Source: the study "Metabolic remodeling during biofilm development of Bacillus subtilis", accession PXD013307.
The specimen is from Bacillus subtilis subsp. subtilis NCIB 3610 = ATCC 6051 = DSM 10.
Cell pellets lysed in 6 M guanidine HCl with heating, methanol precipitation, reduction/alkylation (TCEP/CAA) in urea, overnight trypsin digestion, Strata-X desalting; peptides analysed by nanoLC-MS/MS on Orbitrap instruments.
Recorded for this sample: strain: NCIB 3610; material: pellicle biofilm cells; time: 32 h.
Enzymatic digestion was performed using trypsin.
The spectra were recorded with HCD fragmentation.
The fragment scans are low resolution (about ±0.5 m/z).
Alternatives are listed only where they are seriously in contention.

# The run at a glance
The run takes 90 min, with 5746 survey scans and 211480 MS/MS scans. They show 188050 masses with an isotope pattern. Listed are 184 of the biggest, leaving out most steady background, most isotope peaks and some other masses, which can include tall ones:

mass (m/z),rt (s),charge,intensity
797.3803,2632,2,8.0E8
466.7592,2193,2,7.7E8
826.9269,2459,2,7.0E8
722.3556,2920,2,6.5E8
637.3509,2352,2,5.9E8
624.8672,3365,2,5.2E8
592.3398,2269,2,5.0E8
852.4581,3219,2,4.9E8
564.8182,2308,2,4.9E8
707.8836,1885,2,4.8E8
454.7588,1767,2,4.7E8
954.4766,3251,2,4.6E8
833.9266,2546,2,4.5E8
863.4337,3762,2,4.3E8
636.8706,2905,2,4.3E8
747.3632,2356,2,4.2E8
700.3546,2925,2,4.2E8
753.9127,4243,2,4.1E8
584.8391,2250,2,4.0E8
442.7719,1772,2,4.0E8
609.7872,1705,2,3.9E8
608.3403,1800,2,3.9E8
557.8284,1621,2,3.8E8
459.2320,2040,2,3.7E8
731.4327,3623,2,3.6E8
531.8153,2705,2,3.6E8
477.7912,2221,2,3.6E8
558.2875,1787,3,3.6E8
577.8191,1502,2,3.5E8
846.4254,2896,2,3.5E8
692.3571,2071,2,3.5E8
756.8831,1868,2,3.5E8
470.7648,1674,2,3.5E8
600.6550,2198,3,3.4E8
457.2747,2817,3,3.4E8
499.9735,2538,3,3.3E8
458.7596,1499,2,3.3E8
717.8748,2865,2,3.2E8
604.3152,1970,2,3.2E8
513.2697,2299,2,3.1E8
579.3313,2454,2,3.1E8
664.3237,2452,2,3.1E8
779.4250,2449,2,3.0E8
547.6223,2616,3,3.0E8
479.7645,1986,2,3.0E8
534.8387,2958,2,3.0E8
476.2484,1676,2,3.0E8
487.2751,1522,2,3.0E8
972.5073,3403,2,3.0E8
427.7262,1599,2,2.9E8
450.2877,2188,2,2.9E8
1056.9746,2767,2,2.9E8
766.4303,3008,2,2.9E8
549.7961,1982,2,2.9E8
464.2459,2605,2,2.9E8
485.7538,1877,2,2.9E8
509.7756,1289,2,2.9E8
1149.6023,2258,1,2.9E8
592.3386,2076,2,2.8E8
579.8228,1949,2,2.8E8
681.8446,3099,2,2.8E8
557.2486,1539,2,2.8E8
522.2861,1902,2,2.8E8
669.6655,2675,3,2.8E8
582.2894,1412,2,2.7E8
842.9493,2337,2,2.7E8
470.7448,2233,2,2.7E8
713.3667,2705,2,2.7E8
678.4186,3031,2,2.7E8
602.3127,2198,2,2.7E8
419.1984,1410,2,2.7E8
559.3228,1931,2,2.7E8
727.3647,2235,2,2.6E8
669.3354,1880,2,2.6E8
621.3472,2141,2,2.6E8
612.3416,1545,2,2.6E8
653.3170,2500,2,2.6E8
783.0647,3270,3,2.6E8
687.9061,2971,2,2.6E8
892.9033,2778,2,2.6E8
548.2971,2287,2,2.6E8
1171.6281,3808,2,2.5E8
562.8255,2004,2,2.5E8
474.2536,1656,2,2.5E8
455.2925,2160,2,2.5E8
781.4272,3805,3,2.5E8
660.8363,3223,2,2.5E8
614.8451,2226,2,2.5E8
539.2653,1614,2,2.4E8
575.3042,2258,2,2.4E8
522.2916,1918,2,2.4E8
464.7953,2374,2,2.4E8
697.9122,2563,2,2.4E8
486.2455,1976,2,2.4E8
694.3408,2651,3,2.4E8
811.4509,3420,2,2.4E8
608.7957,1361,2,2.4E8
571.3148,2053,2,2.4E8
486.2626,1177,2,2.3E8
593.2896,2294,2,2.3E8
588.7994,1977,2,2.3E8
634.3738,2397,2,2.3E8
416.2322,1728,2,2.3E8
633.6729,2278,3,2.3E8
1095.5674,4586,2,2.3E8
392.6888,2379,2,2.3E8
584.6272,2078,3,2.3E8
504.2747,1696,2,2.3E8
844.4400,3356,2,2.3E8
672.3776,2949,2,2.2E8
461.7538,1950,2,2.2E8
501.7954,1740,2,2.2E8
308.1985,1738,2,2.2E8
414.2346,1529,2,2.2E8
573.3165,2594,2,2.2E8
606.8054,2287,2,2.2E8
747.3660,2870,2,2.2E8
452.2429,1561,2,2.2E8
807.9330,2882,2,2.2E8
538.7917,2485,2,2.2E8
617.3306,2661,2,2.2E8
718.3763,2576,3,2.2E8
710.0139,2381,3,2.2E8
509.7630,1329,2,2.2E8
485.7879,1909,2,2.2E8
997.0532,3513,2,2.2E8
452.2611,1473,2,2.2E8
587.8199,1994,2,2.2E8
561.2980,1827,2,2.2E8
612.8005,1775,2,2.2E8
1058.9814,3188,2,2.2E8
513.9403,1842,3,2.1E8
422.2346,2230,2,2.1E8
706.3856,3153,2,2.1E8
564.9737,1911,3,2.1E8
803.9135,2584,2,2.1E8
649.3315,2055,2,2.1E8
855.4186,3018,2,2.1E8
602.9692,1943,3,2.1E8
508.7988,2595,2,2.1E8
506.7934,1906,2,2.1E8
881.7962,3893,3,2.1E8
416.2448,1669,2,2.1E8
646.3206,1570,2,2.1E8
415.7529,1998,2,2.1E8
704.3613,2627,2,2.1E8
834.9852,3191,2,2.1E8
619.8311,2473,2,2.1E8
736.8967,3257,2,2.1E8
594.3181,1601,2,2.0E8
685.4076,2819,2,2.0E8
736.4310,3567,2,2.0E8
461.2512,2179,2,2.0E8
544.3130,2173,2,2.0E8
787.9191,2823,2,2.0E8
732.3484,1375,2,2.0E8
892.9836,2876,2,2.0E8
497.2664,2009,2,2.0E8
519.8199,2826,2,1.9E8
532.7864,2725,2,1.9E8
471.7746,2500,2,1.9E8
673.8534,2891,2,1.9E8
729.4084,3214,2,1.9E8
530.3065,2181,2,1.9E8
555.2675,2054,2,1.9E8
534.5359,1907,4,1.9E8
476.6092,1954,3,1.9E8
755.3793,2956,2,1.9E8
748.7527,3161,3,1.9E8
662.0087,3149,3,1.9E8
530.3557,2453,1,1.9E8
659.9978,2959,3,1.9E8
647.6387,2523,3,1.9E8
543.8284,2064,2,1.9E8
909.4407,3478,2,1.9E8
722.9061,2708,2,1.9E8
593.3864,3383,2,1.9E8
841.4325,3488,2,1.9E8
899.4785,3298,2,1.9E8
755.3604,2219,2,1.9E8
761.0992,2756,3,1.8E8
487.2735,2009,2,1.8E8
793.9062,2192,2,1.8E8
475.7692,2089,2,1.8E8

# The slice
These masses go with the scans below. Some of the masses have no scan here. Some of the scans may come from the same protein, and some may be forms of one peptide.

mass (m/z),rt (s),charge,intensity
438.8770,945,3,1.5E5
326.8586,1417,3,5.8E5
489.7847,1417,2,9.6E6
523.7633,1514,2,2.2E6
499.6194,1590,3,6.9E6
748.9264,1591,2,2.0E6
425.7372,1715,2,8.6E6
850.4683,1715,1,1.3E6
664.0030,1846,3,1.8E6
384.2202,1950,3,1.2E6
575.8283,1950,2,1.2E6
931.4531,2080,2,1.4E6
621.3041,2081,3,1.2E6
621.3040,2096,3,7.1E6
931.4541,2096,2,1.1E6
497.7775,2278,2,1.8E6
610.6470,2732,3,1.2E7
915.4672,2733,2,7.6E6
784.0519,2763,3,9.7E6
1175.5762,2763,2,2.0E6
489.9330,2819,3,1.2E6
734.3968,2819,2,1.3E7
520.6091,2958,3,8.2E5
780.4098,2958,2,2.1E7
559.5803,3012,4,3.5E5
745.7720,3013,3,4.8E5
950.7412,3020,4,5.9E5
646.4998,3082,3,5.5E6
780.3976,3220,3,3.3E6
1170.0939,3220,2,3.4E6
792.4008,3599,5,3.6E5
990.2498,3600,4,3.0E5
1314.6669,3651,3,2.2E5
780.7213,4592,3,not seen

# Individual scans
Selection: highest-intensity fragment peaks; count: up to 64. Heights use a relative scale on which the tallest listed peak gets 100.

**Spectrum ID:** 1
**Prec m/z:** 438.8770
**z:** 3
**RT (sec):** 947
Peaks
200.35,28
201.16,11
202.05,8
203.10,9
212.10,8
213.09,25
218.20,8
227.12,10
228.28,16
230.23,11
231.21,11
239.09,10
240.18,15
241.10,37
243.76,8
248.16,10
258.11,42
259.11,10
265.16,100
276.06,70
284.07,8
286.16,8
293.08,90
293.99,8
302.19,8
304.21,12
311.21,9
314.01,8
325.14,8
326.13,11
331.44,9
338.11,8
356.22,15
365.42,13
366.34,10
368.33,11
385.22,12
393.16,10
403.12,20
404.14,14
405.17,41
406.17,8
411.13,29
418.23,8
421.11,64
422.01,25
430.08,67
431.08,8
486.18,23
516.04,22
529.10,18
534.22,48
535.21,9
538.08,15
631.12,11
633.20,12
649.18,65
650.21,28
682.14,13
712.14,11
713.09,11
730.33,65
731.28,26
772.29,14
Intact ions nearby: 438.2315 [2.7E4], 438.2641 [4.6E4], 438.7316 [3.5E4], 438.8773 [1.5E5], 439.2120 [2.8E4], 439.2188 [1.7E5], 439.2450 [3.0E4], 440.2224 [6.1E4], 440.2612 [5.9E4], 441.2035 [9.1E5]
Proposed sequence: EED(-h2o)TKPVETER
Confidence in the match: 50%
Alternatives: EEDT(-h2o)KPVETER (20%); EE(-h2o)DTKPVETER (10%); E(-h2o)EDTKPVETER (10%)
The site of the modification is ambiguous.
Protein: Phenylalanine--tRNA ligase beta subunit (pheT, P17922)
Interpreted peaks (top candidate): b2-H2O at 241.10, b5-H2O++ at 284.07, y2-H2O at 286.16, b5++ at 293.08, y2 at 304.21, b3-H2O at 338.11, b3 at 356.22, y3 at 405.17, y3 iso1 at 406.17, y7++ at 430.08, y4 at 534.22, y4 iso1 at 535.21, y5 at 633.20, b6 at 682.14, y6 at 730.33, y6 iso1 at 731.28

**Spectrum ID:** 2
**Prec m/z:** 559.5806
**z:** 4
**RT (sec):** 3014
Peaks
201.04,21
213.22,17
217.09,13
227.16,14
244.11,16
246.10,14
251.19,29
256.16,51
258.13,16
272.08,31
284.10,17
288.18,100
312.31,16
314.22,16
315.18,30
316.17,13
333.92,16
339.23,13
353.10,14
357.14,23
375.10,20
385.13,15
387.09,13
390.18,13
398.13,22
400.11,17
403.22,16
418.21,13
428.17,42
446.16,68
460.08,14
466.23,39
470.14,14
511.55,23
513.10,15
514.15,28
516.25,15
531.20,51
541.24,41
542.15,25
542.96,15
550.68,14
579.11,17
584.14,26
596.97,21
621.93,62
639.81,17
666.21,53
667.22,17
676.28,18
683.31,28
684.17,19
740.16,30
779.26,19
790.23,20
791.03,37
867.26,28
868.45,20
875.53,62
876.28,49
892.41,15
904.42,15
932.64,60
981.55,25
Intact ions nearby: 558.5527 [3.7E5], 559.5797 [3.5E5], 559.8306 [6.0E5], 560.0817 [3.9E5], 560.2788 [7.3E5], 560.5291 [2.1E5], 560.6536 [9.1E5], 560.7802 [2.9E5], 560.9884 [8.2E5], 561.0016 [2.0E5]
Proposed sequence: VSSVLGLTISKEELISIYKR
Confidence in the match: 99%
Protein: Phenylalanine--tRNA ligase beta subunit (pheT, P17922)
Interpreted peaks: a3 at 246.10, b3-H2O at 256.16, y5++ at 333.92, y3 at 466.23, y8++ at 511.55, y16+++ at 621.93, y10++ at 639.81, y5 at 666.21, y5 iso1 at 667.22, y11++ at 683.31, y12++ at 740.16, y15++ at 875.53, y7 at 892.41, y17++ at 981.55

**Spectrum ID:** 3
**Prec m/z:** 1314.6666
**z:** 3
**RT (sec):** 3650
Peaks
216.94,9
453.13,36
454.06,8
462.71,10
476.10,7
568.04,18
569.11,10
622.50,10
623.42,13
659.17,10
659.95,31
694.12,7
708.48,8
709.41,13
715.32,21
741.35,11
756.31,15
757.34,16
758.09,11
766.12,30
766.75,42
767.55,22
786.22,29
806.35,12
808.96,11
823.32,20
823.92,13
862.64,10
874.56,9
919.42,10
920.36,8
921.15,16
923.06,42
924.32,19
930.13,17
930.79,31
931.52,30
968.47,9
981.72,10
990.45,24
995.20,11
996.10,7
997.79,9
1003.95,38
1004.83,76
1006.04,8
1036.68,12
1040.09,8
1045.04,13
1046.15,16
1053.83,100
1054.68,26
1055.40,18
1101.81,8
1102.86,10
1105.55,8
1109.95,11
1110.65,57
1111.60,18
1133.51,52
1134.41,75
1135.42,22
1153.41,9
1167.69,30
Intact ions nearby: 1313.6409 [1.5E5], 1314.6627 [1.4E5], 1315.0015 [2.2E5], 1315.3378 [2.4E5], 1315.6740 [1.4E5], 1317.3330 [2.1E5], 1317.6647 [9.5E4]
Proposed sequence: LMNAGIRPHNNVVDITNFVLLEYGQPLHAFDYDR
Confidence in the match: 99%
Protein: Phenylalanine--tRNA ligase beta subunit (pheT, P17922)
Interpreted peaks: y3 at 453.13, y3 iso1 at 454.06, y4 at 568.04, y5 at 715.32, y12++ at 741.35, b7 at 756.31, y19+++ or b14++ at 766.75, y6 at 786.22, b17++ at 930.79, y16++ at 968.47, b9 at 990.45, b18++ at 1003.95, b19++ at 1053.83, b20++ at 1109.95, y9 at 1133.51

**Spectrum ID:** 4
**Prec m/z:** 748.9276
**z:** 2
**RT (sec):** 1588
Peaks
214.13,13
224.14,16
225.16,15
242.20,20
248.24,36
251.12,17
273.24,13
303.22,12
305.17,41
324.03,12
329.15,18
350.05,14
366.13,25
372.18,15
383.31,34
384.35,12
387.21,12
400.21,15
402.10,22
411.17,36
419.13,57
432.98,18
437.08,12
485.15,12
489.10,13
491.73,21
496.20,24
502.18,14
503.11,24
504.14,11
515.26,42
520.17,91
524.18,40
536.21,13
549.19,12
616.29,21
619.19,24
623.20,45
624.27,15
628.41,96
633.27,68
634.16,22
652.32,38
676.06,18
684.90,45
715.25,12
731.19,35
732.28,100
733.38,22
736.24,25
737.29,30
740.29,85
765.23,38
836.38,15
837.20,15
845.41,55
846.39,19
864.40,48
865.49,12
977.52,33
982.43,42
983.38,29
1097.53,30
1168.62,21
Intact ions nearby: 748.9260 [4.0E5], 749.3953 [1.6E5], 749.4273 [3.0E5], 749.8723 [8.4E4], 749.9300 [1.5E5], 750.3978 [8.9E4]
Proposed sequence: KLSADHLVITNGTK
Confidence in the match: 99%
Protein: Phenylalanine--tRNA ligase beta subunit (pheT, P17922)
Interpreted peaks: a2 at 214.13, b2-H2O at 224.14, b2 at 242.20, y2 at 248.24, y3 at 305.17, b3 at 329.15, a4 at 372.18, b7++ at 383.31, b4 at 400.21, y4-NH3 at 402.10, y4 at 419.13, y9++ at 491.73, y5-H2O at 502.18, b5 at 515.26, y5 at 520.17, y10++ at 549.19, y6-NH3 at 616.29, y12++ at 628.41, y6 at 633.27, b6 at 652.32, y13++ at 684.90, y7 at 732.28, y7 iso1 at 733.38, precursor-H2O++ at 740.29, b7 at 765.23, a8 at 836.38, y8 at 845.41, b8 at 864.40, b8 iso1 at 865.49, b9 at 977.52, y9 at 982.43, y9 iso1 at 983.38, y10 at 1097.53, y11 at 1168.62

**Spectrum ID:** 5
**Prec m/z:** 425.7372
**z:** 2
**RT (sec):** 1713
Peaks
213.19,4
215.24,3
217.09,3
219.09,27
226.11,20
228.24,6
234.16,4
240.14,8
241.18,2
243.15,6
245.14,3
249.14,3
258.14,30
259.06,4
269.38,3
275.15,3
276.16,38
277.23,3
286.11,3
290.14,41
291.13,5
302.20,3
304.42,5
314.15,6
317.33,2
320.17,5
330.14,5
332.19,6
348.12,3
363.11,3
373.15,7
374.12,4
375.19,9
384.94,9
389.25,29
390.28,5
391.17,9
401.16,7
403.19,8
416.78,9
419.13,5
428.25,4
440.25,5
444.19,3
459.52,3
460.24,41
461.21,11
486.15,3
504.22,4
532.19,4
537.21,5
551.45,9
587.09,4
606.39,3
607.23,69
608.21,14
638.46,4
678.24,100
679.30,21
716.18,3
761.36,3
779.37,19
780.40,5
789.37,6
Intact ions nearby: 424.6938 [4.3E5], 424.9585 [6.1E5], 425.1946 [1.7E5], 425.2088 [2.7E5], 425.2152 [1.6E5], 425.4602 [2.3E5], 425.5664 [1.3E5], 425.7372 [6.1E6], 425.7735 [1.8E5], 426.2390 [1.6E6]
Proposed sequence: ATAFAIEK
Confidence in the match: 98%
Protein: Phenylalanine--tRNA ligase beta subunit (pheT, P17922)
Interpreted peaks: b3-H2O at 226.11, y2-H2O at 258.14, y2 at 276.16, b4-H2O at 373.15, y3 at 389.25, b4 at 391.17, precursor-H2O++ at 416.78, b5-H2O at 444.19, y4 at 460.24, y4 iso1 at 461.21, y5 at 607.23, y5 iso1 at 608.21, y6 at 678.24, y6 iso1 at 679.30, y7-H2O at 761.36, y7 at 779.37, y7 iso1 at 780.40

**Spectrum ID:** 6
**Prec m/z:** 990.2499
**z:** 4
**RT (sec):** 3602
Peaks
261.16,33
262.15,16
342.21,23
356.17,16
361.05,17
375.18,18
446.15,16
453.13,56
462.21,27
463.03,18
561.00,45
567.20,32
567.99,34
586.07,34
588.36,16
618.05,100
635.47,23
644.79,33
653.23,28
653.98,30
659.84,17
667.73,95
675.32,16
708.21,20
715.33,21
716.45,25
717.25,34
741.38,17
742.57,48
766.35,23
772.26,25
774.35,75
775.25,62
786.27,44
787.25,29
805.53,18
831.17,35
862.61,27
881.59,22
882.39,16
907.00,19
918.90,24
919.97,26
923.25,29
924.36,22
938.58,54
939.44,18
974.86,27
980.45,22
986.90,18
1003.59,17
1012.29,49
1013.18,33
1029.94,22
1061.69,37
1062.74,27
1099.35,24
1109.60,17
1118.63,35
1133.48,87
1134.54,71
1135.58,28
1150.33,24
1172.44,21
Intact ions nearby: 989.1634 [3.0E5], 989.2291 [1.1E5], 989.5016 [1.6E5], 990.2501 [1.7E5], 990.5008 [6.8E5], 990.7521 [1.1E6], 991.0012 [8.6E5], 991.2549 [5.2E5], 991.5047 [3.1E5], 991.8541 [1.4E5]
Against scan 3, the neutral mass is about 15.99 Da heavier. The peaks in common include scan 3's y3, y4, y5, y6, y9 and y12++. Moved by the same mass, divided by the ion's charge: scan 3's b7 to 772.26, b17++ to 938.58, b18++ to 1012.29, b19++ to 1061.69.
Proposed sequence: LM(ox)NAGIRPHNNVVDITNFVLLEYGQPLHAFDYDR
Confidence in the match: 99%
Protein: Phenylalanine--tRNA ligase beta subunit (pheT, P17922)
Interpreted peaks: b2 at 261.16, b3 at 375.18, b4 at 446.15, y3 at 453.13, y7++ at 462.21, b10++ at 561.00, y9++ at 567.20, y4 at 567.99, b11++ at 618.05, y11++ at 659.84, y5 at 715.33, y12++ at 741.38, b7 at 772.26, b14++ at 774.35, y6 at 786.27, b15++ at 831.17, y14++ at 862.61, b16++ at 881.59, y15++ at 918.90, y7 at 923.25, b17++ at 938.58, b18++ at 1012.29, b19++ at 1061.69, y18++ at 1099.35, y9 at 1133.48, y9 iso1 at 1134.54

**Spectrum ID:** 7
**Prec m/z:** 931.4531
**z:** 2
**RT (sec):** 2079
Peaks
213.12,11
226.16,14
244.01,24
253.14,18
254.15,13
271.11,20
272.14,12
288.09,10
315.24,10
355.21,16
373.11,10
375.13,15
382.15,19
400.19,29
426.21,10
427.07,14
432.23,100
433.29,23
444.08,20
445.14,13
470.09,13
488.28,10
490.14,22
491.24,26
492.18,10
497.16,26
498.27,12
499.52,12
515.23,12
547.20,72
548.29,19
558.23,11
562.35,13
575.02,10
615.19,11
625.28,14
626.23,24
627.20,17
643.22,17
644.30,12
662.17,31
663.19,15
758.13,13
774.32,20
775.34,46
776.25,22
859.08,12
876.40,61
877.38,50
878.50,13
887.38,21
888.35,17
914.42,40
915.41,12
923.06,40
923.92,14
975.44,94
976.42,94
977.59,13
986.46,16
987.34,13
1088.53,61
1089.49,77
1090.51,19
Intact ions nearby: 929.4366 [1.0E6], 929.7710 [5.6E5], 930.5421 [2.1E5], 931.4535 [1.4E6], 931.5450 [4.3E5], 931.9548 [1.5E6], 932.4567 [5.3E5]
Proposed sequence: KAAENEMIVTLDDQER
Confidence in the match: 99%
Protein: Phenylalanine--tRNA ligase beta subunit (pheT, P17922)
Interpreted peaks: b3-H2O at 253.14, b3 at 271.11, b4-H2O at 382.15, b4 at 400.19, y3 at 432.23, y3 iso1 at 433.29, y8++ at 488.28, b5-NH3 at 497.16, b5-NH3 iso1 at 498.27, y4 at 547.20, y4 iso1 at 548.29, a6 at 615.19, b6-H2O at 625.28, b6-NH3 at 626.23, b6 at 643.22, y5 at 662.17, y5 iso1 at 663.19, b7 at 774.32, y6 at 775.34, y6 iso1 at 776.25, y7 at 876.40, b8 at 887.38, y8 at 975.44, b9 at 986.46, b9 iso1 at 987.34, y9 at 1088.53

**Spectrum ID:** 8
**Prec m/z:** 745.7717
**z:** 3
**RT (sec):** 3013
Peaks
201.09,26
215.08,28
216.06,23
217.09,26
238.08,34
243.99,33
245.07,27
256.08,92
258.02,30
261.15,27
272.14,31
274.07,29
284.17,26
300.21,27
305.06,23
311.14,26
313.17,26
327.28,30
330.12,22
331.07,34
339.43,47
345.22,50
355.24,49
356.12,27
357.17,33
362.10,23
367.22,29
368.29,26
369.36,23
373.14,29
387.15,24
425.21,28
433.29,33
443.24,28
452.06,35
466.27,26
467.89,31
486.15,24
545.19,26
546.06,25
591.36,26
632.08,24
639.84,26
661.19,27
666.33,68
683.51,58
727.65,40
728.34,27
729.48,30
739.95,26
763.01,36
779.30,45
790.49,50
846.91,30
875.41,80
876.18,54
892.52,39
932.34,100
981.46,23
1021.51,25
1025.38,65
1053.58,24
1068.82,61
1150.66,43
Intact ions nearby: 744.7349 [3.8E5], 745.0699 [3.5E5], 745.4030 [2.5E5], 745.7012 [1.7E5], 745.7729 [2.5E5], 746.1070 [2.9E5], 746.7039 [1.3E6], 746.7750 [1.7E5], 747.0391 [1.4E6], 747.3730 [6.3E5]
The same neutral mass as scan 2, at another charge and at about the same time. The peaks in common include that scan's y3, y5, y7, y10++, y11++, y15++ and y17++.
Proposed sequence: VSSVLGLTISKEELISIYKR
Confidence in the match: 99%
Protein: Phenylalanine--tRNA ligase beta subunit (pheT, P17922)
Interpreted peaks: b3-H2O at 256.08, b3 at 274.07, b4 at 373.14, y3 at 466.27, b5 at 486.15, y10++ at 639.84, y5 at 666.33, y11++ at 683.51, y6 at 779.30, y13++ at 790.49, y14++ at 846.91, y15++ at 875.41, y7 at 892.52, y16++ at 932.34, y17++ at 981.46, y8 at 1021.51, y18++ at 1025.38, y19++ at 1068.82, y9 at 1150.66

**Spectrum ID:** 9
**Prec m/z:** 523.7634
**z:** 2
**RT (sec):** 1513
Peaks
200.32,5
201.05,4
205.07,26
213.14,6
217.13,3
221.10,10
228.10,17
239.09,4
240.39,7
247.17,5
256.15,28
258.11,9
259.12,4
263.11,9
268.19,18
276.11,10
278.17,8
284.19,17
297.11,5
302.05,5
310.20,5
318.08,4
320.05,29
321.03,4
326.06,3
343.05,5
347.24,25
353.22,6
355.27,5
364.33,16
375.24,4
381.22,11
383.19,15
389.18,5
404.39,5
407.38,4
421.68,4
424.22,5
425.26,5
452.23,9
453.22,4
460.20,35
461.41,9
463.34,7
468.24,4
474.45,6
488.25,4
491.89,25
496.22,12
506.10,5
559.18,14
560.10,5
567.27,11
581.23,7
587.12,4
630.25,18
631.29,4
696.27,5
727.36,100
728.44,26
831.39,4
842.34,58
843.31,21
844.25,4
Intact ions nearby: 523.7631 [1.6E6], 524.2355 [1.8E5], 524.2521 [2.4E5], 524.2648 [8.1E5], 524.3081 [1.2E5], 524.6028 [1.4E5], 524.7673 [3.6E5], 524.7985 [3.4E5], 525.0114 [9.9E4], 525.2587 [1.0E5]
Proposed sequence: GM(ox)DPAVLAEK
Confidence in the match: 99%
Protein: Phenylalanine--tRNA ligase beta subunit (pheT, P17922)
Interpreted peaks: b2 at 205.07, y2-H2O at 258.11, y2 at 276.11, b3-H2O at 302.05, b3 at 320.05, y3 at 347.24, y7++ at 364.33, a4 at 389.18, y4 at 460.20, b5 at 488.25, y5 at 559.18, y5 iso1 at 560.10, b6 at 587.12, y6 at 630.25, y6 iso1 at 631.29, y7 at 727.36, y7 iso1 at 728.44, y8 at 842.34, y8 iso1 at 843.31

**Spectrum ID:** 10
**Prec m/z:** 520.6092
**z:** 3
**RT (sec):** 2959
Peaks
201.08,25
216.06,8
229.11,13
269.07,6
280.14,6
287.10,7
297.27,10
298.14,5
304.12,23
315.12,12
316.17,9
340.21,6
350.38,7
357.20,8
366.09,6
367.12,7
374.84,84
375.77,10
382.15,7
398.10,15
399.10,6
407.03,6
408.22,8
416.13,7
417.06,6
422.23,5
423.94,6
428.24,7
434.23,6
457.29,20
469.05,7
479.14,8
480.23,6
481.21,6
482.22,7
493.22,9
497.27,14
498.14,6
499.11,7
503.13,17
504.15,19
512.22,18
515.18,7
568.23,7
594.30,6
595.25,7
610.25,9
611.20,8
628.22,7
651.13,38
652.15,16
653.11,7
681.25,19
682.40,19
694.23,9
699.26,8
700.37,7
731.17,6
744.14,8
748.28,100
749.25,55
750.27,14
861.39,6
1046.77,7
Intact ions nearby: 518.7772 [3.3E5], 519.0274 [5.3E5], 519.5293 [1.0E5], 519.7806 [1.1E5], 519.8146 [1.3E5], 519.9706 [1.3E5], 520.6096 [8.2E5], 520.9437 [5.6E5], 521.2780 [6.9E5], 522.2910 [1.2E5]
Proposed sequence: SLNTVLALPMSEER
Confidence in the match: 99%
Protein: Phenylalanine--tRNA ligase beta subunit (pheT, P17922)
Interpreted peaks: b2 at 201.08, y2 at 304.12, b3 at 315.12, y6++ at 374.84, b5-H2O at 497.27, y4-NH3 at 503.13, b5 at 515.18, b6-H2O at 610.25, y5 at 651.13, y5 iso1 at 652.15, b7 at 699.26, y6 at 748.28, y6 iso1 at 749.25, y7 at 861.39

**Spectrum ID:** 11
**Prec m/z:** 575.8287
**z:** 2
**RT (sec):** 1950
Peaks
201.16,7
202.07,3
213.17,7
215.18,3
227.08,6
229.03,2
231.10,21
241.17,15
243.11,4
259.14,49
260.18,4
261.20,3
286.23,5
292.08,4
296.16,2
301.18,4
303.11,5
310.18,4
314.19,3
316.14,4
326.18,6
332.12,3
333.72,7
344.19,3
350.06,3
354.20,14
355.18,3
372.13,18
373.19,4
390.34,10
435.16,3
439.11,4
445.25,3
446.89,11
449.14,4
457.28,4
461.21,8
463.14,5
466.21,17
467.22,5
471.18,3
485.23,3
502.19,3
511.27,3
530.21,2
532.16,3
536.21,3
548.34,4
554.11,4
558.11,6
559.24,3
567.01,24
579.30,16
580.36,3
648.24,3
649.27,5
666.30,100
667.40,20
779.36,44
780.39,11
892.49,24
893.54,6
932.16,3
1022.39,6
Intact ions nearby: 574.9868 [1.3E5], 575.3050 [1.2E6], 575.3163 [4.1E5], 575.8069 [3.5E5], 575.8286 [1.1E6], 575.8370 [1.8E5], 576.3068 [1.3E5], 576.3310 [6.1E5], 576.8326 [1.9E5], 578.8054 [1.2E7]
Against scan 8, this peptide measures about 1084.65 Da lighter. Recurring here: that scan's y3, y5, y6 and y7. Moved by the same mass, divided by the ion's charge: scan 8's y16++ to 390.34 (y6++ here).
Proposed sequence: EELISIYKR
Confidence in the match: 99%
Protein: Phenylalanine--tRNA ligase beta subunit (pheT, P17922)
Interpreted peaks: a2 at 231.10, b2 at 259.14, y2 at 303.11, a3 at 344.19, b3-H2O at 354.20, b3-H2O iso1 at 355.18, b3 at 372.13, b3 iso1 at 373.19, y6++ at 390.34, y7++ at 446.89, y3-NH3 at 449.14, y3 at 466.21, b4 at 485.23, y8++ at 511.27, precursor-H2O++ at 567.01, y4 at 579.30, y4 iso1 at 580.36, y5-H2O at 648.24, y5-NH3 at 649.27, y5 at 666.30, y5 iso1 at 667.40, y6 at 779.36, y6 iso1 at 780.39, y7 at 892.49, y7 iso1 at 893.54

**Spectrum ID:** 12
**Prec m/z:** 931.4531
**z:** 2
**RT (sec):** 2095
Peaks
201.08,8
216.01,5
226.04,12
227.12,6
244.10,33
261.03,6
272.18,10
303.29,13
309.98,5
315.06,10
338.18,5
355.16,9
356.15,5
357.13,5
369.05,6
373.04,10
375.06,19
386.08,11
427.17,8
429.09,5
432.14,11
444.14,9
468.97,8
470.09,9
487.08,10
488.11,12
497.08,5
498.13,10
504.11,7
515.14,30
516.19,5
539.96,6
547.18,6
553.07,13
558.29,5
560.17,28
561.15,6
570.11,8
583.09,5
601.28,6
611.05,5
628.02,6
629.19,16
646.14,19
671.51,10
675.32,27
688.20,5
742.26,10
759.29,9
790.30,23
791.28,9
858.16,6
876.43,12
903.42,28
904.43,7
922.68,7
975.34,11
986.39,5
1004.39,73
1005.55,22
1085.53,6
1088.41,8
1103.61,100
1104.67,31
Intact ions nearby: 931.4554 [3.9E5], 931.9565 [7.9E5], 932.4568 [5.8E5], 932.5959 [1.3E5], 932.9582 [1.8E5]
Proposed sequence: AAENEMIVTLDDQERK
Confidence in the match: 99%
Protein: Phenylalanine--tRNA ligase beta subunit (pheT, P17922)
Interpreted peaks: a3 at 244.10, b3 at 272.18, y2 at 303.29, b4-NH3 at 369.05, b4 at 386.08, y3 at 432.14, a5 at 487.08, b5-H2O at 497.08, b5-NH3 at 498.13, b5 at 515.14, b5 iso1 at 516.19, y4 at 560.17, y4 iso1 at 561.15, b6-NH3 at 629.19, b6 at 646.14, y5 at 675.32, b7-NH3 at 742.26, b7 at 759.29, y6 at 790.30, y6 iso1 at 791.28, y7 at 903.42, y7 iso1 at 904.43, y8-H2O at 986.39, y8 at 1004.39, y8 iso1 at 1005.55, y9-H2O at 1085.53, y9 at 1103.61, y9 iso1 at 1104.67

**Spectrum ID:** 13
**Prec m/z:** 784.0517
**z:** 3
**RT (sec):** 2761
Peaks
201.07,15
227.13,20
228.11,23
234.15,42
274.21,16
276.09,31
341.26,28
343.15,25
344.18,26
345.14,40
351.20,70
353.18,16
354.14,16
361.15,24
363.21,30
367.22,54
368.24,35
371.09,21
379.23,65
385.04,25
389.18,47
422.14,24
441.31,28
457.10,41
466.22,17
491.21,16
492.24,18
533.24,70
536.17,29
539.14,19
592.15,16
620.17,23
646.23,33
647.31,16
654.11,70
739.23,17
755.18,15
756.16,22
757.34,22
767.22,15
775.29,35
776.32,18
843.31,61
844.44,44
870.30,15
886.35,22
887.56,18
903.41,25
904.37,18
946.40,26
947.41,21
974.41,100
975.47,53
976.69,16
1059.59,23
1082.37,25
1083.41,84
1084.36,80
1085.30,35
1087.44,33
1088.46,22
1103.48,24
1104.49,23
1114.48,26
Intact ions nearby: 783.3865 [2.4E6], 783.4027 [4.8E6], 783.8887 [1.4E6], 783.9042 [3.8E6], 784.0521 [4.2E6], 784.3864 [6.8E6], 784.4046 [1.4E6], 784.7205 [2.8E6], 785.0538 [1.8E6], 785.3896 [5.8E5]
Proposed sequence: LRGEESNGMIC(cam)SLQELGIESK
Confidence in the match: 99%
Protein: Phenylalanine--tRNA ligase beta subunit (pheT, P17922)
Interpreted peaks: y2 at 234.15, y3 at 363.21, b8++ at 422.14, y5 at 533.24, y6 at 646.23, y6 iso1 at 647.31, y7 at 775.29, y7 iso1 at 776.32, b8 at 843.31, y8-NH3 at 886.35, y8 at 903.41, y8 iso1 at 904.37, a9 at 946.40, b9 at 974.41, b9 iso1 at 975.47, b10 at 1087.44, b10 iso1 at 1088.46, y10 at 1103.48

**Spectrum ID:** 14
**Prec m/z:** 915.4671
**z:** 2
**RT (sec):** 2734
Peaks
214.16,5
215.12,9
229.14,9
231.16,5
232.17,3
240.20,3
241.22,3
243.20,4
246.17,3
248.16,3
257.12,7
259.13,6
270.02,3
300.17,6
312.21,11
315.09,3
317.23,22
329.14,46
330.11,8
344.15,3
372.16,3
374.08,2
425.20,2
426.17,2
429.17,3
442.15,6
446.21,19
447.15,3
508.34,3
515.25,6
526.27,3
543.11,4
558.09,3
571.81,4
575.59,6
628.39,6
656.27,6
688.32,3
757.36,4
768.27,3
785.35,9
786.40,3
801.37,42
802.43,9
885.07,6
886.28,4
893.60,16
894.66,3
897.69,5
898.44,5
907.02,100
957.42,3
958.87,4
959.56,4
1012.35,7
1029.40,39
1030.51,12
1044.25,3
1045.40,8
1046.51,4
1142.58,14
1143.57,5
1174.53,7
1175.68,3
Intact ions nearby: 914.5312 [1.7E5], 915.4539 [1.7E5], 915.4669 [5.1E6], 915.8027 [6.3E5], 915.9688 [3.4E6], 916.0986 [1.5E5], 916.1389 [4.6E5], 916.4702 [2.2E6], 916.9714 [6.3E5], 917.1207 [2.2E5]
Proposed sequence: RGDITIEEDLIEEAAR
Confidence in the match: 99%
Protein: Phenylalanine--tRNA ligase beta subunit (pheT, P17922)
Interpreted peaks: b2 at 214.16, y2-NH3 at 229.14, y2 at 246.17, y3-NH3 at 300.17, b3-NH3 at 312.21, y3 at 317.23, b3 at 329.14, b4-NH3 at 425.20, y4-NH3 at 429.17, b4 at 442.15, y4 at 446.21, y4 iso1 at 447.15, b5-NH3 at 526.27, b6 at 656.27, y6 at 688.32, a7 at 757.36, b7-NH3 at 768.27, b7 at 785.35, b7 iso1 at 786.40, y7 at 801.37, y7 iso1 at 802.43, y8-H2O at 898.44, b9-NH3 at 1012.35, b9 at 1029.40, b9 iso1 at 1030.51, y9 at 1045.40, y9 iso1 at 1046.51, b10 at 1142.58, b10 iso1 at 1143.57, y10 at 1174.53, y10 iso1 at 1175.68

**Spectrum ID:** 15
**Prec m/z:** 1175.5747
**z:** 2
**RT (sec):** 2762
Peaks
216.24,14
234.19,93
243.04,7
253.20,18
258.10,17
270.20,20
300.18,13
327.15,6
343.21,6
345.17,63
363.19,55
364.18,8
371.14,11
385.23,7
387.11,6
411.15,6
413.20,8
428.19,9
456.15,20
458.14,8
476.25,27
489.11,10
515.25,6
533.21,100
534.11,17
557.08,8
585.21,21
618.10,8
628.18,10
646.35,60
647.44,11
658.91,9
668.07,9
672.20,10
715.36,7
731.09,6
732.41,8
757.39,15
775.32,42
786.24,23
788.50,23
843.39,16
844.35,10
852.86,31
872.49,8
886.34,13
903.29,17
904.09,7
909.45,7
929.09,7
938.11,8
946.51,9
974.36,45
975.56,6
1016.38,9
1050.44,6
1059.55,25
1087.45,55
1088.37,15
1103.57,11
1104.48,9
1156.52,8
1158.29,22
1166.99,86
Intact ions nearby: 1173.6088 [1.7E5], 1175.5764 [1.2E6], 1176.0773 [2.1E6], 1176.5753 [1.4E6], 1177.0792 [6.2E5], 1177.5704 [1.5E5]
Same neutral mass as scan 13, in a different charge state and at about the same time. The peaks in common include scan 13's b10, y2, y3, y5, y6, y7, y8 and y10.
Proposed sequence: LRGEESNGMIC(cam)SLQELGIESK
Confidence in the match: 99%
Protein: Phenylalanine--tRNA ligase beta subunit (pheT, P17922)
Interpreted peaks: y2 at 234.19, b2-NH3 at 253.20, b2 at 270.20, b3 at 327.15, y3 at 363.19, y3 iso1 at 364.18, a4 at 428.19, b4 at 456.15, y4-H2O at 458.14, y4 at 476.25, y5-H2O at 515.25, y5 at 533.21, y5 iso1 at 534.11, b5 at 585.21, y6 at 646.35, y6 iso1 at 647.44, b6 at 672.20, y7-H2O at 757.39, y7 at 775.32, b7 at 786.24, b14++ at 788.50, b8 at 843.39, b8 iso1 at 844.35, b15++ at 852.86, y8-NH3 at 886.34, y8 at 903.29, b16++ at 909.45, b9 at 974.36, b9 iso1 at 975.56, y9 at 1016.38, b10 at 1087.45, b10 iso1 at 1088.37, y10 at 1103.57, y10 iso1 at 1104.48

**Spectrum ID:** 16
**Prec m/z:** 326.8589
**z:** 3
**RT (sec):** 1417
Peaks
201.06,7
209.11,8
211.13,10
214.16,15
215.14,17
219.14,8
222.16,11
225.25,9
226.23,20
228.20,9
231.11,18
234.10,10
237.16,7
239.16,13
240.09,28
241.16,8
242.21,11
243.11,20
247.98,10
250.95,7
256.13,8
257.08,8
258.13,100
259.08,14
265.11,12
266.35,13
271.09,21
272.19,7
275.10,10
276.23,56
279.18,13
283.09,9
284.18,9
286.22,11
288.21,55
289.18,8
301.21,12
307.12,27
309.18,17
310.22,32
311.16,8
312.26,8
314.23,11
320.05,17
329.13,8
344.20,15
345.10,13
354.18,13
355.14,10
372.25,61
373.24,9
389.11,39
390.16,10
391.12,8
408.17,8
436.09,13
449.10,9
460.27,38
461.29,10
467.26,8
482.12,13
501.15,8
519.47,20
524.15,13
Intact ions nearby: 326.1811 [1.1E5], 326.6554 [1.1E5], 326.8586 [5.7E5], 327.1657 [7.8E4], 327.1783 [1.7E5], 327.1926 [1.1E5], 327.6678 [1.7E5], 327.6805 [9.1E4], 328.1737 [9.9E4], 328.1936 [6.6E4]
Against scan 5, the neutral mass is about 128.10 Da heavier. The peaks in common include that scan's y2, y3 and y4.
Proposed sequence: KATAFAIEK
Confidence in the match: 98%
Protein: Phenylalanine--tRNA ligase beta subunit (pheT, P17922)
Interpreted peaks: y2 at 276.23, b3 at 301.21, b4 at 372.25, b4 iso1 at 373.24, y3 at 389.11, y3 iso1 at 390.16, y4 at 460.27, y4 iso1 at 461.29

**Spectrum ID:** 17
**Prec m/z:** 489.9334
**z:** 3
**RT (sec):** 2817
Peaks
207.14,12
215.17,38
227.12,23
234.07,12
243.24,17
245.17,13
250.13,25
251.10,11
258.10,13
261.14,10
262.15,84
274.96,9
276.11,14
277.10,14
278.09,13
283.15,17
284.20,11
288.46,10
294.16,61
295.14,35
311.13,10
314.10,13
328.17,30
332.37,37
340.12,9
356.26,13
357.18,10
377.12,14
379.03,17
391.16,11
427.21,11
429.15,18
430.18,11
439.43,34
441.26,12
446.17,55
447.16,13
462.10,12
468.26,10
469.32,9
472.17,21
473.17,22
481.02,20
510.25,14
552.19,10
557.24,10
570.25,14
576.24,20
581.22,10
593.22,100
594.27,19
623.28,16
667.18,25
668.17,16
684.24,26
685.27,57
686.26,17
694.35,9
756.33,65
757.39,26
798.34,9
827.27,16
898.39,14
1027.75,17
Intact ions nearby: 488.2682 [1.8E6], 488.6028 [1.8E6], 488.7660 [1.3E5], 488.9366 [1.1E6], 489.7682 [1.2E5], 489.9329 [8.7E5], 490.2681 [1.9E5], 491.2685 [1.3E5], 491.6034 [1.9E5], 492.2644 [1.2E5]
Proposed sequence: TILLEAAYFNGQK
Confidence in the match: 99%
Protein: Phenylalanine--tRNA ligase beta subunit (pheT, P17922)
Interpreted peaks: b2 at 215.17, y2-NH3 at 258.10, y3-H2O at 314.10, b3 at 328.17, y4-NH3 or b8-H2O++ at 429.15, b4 at 441.26, y4 at 446.17, y4 iso1 at 447.16, b5 at 570.25, y5-NH3 at 576.24, y5 at 593.22, y5 iso1 at 594.27, b7-H2O at 694.35, y6 at 756.33, y6 iso1 at 757.39, y7 at 827.27, y8 at 898.39

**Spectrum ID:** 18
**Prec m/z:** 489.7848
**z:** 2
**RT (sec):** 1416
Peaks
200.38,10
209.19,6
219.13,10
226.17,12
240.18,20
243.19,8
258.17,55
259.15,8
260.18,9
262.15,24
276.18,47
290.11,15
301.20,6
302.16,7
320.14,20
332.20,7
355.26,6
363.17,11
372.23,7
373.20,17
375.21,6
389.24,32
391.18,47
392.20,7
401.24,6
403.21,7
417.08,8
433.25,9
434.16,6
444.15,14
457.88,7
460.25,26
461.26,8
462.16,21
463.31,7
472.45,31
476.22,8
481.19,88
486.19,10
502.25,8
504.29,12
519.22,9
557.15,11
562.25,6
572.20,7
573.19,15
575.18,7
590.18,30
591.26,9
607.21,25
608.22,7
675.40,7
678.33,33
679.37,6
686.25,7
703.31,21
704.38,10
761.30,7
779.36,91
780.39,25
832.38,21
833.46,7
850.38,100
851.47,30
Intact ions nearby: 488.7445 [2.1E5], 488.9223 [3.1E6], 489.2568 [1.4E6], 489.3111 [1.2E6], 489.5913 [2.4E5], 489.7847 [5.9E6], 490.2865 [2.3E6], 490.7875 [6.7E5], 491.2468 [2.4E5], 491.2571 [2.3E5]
The same neutral mass as scan 16, in a different charge state and at about the same time. Shared peaks include that scan's b3, y2, y3 and y4.
Proposed sequence: KATAFAIEK
Confidence in the match: 99%
Protein: Phenylalanine--tRNA ligase beta subunit (pheT, P17922)
Interpreted peaks: y2 at 276.18, b3 at 301.20, b4-NH3 at 355.26, y3 at 389.24, y4 at 460.25, y4 iso1 at 461.26, precursor-H2O++ at 481.19, b5-NH3 at 502.25, b5 at 519.22, a6 at 562.25, b6-H2O at 572.20, b6-NH3 at 573.19, b6 at 590.18, b6 iso1 at 591.26, y5 at 607.21, y5 iso1 at 608.22, a7 at 675.40, y6 at 678.33, y6 iso1 at 679.37, b7-NH3 at 686.25, b7 at 703.31, b7 iso1 at 704.38, y7-H2O at 761.30, y7 at 779.36, y7 iso1 at 780.39, b8 at 832.38, y8 at 850.38, y8 iso1 at 851.47

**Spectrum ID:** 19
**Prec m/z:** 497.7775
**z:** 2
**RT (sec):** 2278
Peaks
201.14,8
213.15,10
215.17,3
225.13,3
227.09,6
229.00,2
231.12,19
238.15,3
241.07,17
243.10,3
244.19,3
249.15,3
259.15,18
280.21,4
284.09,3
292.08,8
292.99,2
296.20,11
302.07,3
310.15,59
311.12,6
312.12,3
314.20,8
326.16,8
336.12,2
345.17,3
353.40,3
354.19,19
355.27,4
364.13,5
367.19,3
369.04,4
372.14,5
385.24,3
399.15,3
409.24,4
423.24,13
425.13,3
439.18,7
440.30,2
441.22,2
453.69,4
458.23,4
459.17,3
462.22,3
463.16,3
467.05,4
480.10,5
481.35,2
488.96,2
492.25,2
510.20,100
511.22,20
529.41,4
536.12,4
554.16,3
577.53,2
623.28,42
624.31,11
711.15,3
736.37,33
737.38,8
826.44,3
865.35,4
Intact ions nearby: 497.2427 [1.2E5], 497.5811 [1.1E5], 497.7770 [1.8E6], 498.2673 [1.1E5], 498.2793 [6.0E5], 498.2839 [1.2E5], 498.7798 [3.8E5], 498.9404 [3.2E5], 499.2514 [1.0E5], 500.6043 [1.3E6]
Against scan 11, the neutral mass is about 156.10 Da lighter. Recurring here: scan 11's b2 and b3. Moved by the same mass: that scan's y3 to 310.15 (y2 here), y4 to 423.24 (y3 here), y5 to 510.20 (y4 here), y6 to 623.28 (y5 here), y7 to 736.37 (y6 here).
Proposed sequence: EELISIYK
Confidence in the match: 99%
Protein: Phenylalanine--tRNA ligase beta subunit (pheT, P17922)
Interpreted peaks: a2 at 231.12, b2-H2O at 241.07, b2 at 259.15, y2 at 310.15, b3-H2O at 354.19, b3-H2O iso1 at 355.27, b3 at 372.14, y3 at 423.24, y4-H2O at 492.25, y4 at 510.20, y4 iso1 at 511.22, b5-H2O at 554.16, y5 at 623.28, y5 iso1 at 624.31, y6 at 736.37, y6 iso1 at 737.38

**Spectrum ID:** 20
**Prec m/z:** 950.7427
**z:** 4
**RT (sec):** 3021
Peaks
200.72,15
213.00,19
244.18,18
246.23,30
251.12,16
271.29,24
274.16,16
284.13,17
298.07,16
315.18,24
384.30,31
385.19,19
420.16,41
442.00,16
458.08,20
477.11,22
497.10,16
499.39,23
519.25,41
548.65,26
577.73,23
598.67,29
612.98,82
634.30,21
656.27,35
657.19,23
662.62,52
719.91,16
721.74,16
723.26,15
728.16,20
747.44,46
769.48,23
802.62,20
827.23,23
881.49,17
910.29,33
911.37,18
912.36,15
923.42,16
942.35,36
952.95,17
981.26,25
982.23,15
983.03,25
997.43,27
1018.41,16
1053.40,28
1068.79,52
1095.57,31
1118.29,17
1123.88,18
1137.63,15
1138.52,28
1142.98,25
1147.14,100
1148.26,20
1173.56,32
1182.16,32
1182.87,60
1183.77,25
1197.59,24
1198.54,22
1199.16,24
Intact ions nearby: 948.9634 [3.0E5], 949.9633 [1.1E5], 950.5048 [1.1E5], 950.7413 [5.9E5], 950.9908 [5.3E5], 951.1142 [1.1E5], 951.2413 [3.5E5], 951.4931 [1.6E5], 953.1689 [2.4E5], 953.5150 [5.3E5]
Proposed sequence: AAQLIHLYAGGEVLAGTVEEDHLTIEANNIHVSADK picked at isotope +1
Confidence in the match: 95%
Protein: Phenylalanine--tRNA ligase beta subunit (pheT, P17922)
Interpreted peaks: y3-H2O at 315.18, b4 at 384.30, y4 at 420.16, y9++ at 499.39, y5 at 519.25, b12++ at 612.98, b6 at 634.30, y6 at 656.27, b13++ at 662.62, b7 at 747.44, y7 at 769.48, y9 at 997.43, y18++ or y29+++ at 1018.41, b11 at 1095.57, y20++ at 1118.29, y22++ at 1182.16, y11 at 1197.59, y11 iso1 at 1198.54

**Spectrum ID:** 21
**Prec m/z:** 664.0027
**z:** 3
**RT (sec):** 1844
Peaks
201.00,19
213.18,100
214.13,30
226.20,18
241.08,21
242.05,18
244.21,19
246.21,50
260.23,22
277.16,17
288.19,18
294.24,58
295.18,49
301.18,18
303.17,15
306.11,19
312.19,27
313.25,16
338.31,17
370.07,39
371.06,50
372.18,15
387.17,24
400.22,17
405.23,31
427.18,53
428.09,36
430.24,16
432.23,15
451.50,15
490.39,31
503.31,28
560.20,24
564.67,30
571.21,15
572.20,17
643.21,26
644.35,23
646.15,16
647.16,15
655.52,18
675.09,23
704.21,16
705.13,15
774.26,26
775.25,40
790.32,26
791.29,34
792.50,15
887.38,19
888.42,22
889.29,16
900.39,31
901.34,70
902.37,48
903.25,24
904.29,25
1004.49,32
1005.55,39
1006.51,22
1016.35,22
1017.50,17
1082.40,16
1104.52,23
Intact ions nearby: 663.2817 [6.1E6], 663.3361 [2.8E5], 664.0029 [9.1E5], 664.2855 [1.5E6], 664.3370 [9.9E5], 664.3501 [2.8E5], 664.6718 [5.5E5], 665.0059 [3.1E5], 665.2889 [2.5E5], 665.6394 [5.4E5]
Against scan 7, this peptide measures about 128.09 Da heavier. The peaks in common include scan 7's b4, b6, b7 and b8. Shifted by that mass: scan 7's y3 to 560.20 (y4 here), y5 to 790.32 (y6 here), y7 to 1004.49 (y8 here).
Proposed sequence: KAAENEMIVTLDDQERK
Confidence in the match: 90%
Protein: Phenylalanine--tRNA ligase beta subunit (pheT, P17922)
Interpreted peaks: y2 at 303.17, y5++ at 338.31, b4 at 400.22, y3 at 432.23, y4 at 560.20, b6 at 643.21, b7 at 774.26, y6 at 790.32, b8 at 887.38, y8 at 1004.49

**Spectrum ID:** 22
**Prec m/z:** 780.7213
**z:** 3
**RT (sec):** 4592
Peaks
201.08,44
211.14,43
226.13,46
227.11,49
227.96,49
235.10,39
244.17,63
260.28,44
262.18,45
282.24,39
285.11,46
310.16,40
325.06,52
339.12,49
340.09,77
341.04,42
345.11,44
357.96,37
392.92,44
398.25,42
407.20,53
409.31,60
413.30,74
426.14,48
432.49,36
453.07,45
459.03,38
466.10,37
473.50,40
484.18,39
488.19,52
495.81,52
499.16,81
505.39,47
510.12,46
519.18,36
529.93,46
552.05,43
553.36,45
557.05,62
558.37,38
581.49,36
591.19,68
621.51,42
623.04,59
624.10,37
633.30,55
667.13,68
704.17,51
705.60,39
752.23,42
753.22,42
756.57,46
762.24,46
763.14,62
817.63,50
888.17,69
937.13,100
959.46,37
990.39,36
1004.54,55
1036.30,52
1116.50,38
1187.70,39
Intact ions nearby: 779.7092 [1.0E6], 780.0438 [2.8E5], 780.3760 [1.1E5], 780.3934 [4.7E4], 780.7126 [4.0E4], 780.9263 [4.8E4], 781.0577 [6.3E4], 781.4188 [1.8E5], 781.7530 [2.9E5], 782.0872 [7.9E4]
Proposed sequence: ADAM(ox)NMLGVAYEVAAILDTEVK
Confidence in the match: 75%
Alternatives: ADAMNM(ox)LGVAYEVAAILDTEVK (10%)
The site of the modification is ambiguous.
Protein: Phenylalanine--tRNA ligase beta subunit (pheT, P17922)
Interpreted peaks (top candidate): b5 at 519.18, y5 at 591.19, y6 at 704.17, b15++ at 762.24, b7 at 763.14, y8 at 888.17, y9 at 959.46, b10 at 990.39, y11 at 1187.70

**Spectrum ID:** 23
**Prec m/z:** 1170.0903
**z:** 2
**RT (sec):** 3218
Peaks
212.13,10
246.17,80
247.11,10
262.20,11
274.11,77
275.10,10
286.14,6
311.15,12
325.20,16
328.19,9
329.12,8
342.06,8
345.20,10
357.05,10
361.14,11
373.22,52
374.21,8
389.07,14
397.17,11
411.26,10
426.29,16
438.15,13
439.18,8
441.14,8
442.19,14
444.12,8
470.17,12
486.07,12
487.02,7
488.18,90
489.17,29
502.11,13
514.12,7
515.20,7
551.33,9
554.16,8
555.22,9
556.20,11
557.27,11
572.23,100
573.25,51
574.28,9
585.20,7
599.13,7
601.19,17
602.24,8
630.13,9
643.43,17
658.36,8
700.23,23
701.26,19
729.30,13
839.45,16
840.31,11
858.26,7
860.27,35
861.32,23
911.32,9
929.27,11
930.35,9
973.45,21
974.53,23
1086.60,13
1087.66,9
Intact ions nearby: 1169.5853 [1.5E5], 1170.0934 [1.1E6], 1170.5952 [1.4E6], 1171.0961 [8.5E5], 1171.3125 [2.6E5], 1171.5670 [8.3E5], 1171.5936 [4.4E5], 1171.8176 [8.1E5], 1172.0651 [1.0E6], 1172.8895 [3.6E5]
Proposed sequence: C(cam)LVDIGAEAPVQIIC(cam)GAPNVDK
Confidence in the match: 99%
Protein: Phenylalanine--tRNA ligase beta subunit (pheT, P17922)
Interpreted peaks: a2 at 246.17, y2 at 262.20, b2 at 274.11, a3 at 345.20, y3 at 361.14, b3 at 373.22, b3 iso1 at 374.21, b4-H2O at 470.17, b4 at 488.18, b4 iso1 at 489.17, y5-H2O at 554.16, y5-NH3 at 555.22, y5 at 572.23, y5 iso1 at 573.25, b5 at 601.19, b5 iso1 at 602.24, y6 at 643.43, b6 at 658.36, y7 at 700.23, b7 at 729.30, b8 at 858.26, y8 at 860.27, y8 iso1 at 861.32, b9-H2O at 911.32, b9 at 929.27, y9 at 973.45, y10 at 1086.60, y10 iso1 at 1087.66

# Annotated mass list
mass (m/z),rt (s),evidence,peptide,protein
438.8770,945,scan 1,EED(-h2o)TKPVETER (site uncertain),pheT
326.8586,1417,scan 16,KATAFAIEK,pheT
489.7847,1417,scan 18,KATAFAIEK,pheT
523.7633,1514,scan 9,GM(ox)DPAVLAEK,pheT
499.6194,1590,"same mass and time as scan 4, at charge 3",KLSADHLVITNGTK,pheT
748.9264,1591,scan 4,KLSADHLVITNGTK,pheT
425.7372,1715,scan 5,ATAFAIEK,pheT
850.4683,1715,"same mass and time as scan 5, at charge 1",ATAFAIEK,pheT
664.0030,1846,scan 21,KAAENEMIVTLDDQERK,pheT
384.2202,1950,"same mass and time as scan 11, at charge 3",EELISIYKR,pheT
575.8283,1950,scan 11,EELISIYKR,pheT
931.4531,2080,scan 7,KAAENEMIVTLDDQER,pheT
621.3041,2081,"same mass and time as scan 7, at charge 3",KAAENEMIVTLDDQER,pheT
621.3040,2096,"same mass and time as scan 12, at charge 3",AAENEMIVTLDDQERK,pheT
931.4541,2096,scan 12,AAENEMIVTLDDQERK,pheT
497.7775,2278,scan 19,EELISIYK,pheT
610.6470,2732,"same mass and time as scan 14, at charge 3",RGDITIEEDLIEEAAR,pheT
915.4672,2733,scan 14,RGDITIEEDLIEEAAR,pheT
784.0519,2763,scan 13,LRGEESNGMIC(cam)SLQELGIESK,pheT
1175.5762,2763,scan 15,LRGEESNGMIC(cam)SLQELGIESK,pheT
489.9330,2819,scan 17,TILLEAAYFNGQK,pheT
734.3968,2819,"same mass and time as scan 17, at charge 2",TILLEAAYFNGQK,pheT
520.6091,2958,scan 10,SLNTVLALPMSEER,pheT
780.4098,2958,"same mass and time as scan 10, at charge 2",SLNTVLALPMSEER,pheT
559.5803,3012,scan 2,VSSVLGLTISKEELISIYKR,pheT
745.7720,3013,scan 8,VSSVLGLTISKEELISIYKR,pheT
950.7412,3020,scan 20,AAQLIHLYAGGEVLAGTVEEDHLTIEANNIHVSADK picked at isotope +1,pheT
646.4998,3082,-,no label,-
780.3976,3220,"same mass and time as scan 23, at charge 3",C(cam)LVDIGAEAPVQIIC(cam)GAPNVDK,pheT
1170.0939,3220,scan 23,C(cam)LVDIGAEAPVQIIC(cam)GAPNVDK,pheT
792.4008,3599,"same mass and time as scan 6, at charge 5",LM(ox)NAGIRPHNNVVDITNFVLLEYGQPLHAFDYDR,pheT
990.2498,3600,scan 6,LM(ox)NAGIRPHNNVVDITNFVLLEYGQPLHAFDYDR,pheT
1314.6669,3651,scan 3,LMNAGIRPHNNVVDITNFVLLEYGQPLHAFDYDR,pheT
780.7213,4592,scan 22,ADAM(ox)NMLGVAYEVAAILDTEVK (site uncertain),pheT

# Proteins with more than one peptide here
- Scans 1, 2, 3, 4, 5, 6, 7, 8, 9, 10, 11, 12, 13, 14, 15, 16, 17, 18, 19, 20, 21, 22 and 23: 19 peptides of Phenylalanine--tRNA ligase beta subunit (pheT, P17922). These scans cover residues 16-25, 66-87, 111-131, 174-195, 246-279, 289-318, 339-351, 385-440, 460-475, 528-550 and 589-599 of its 804 residues.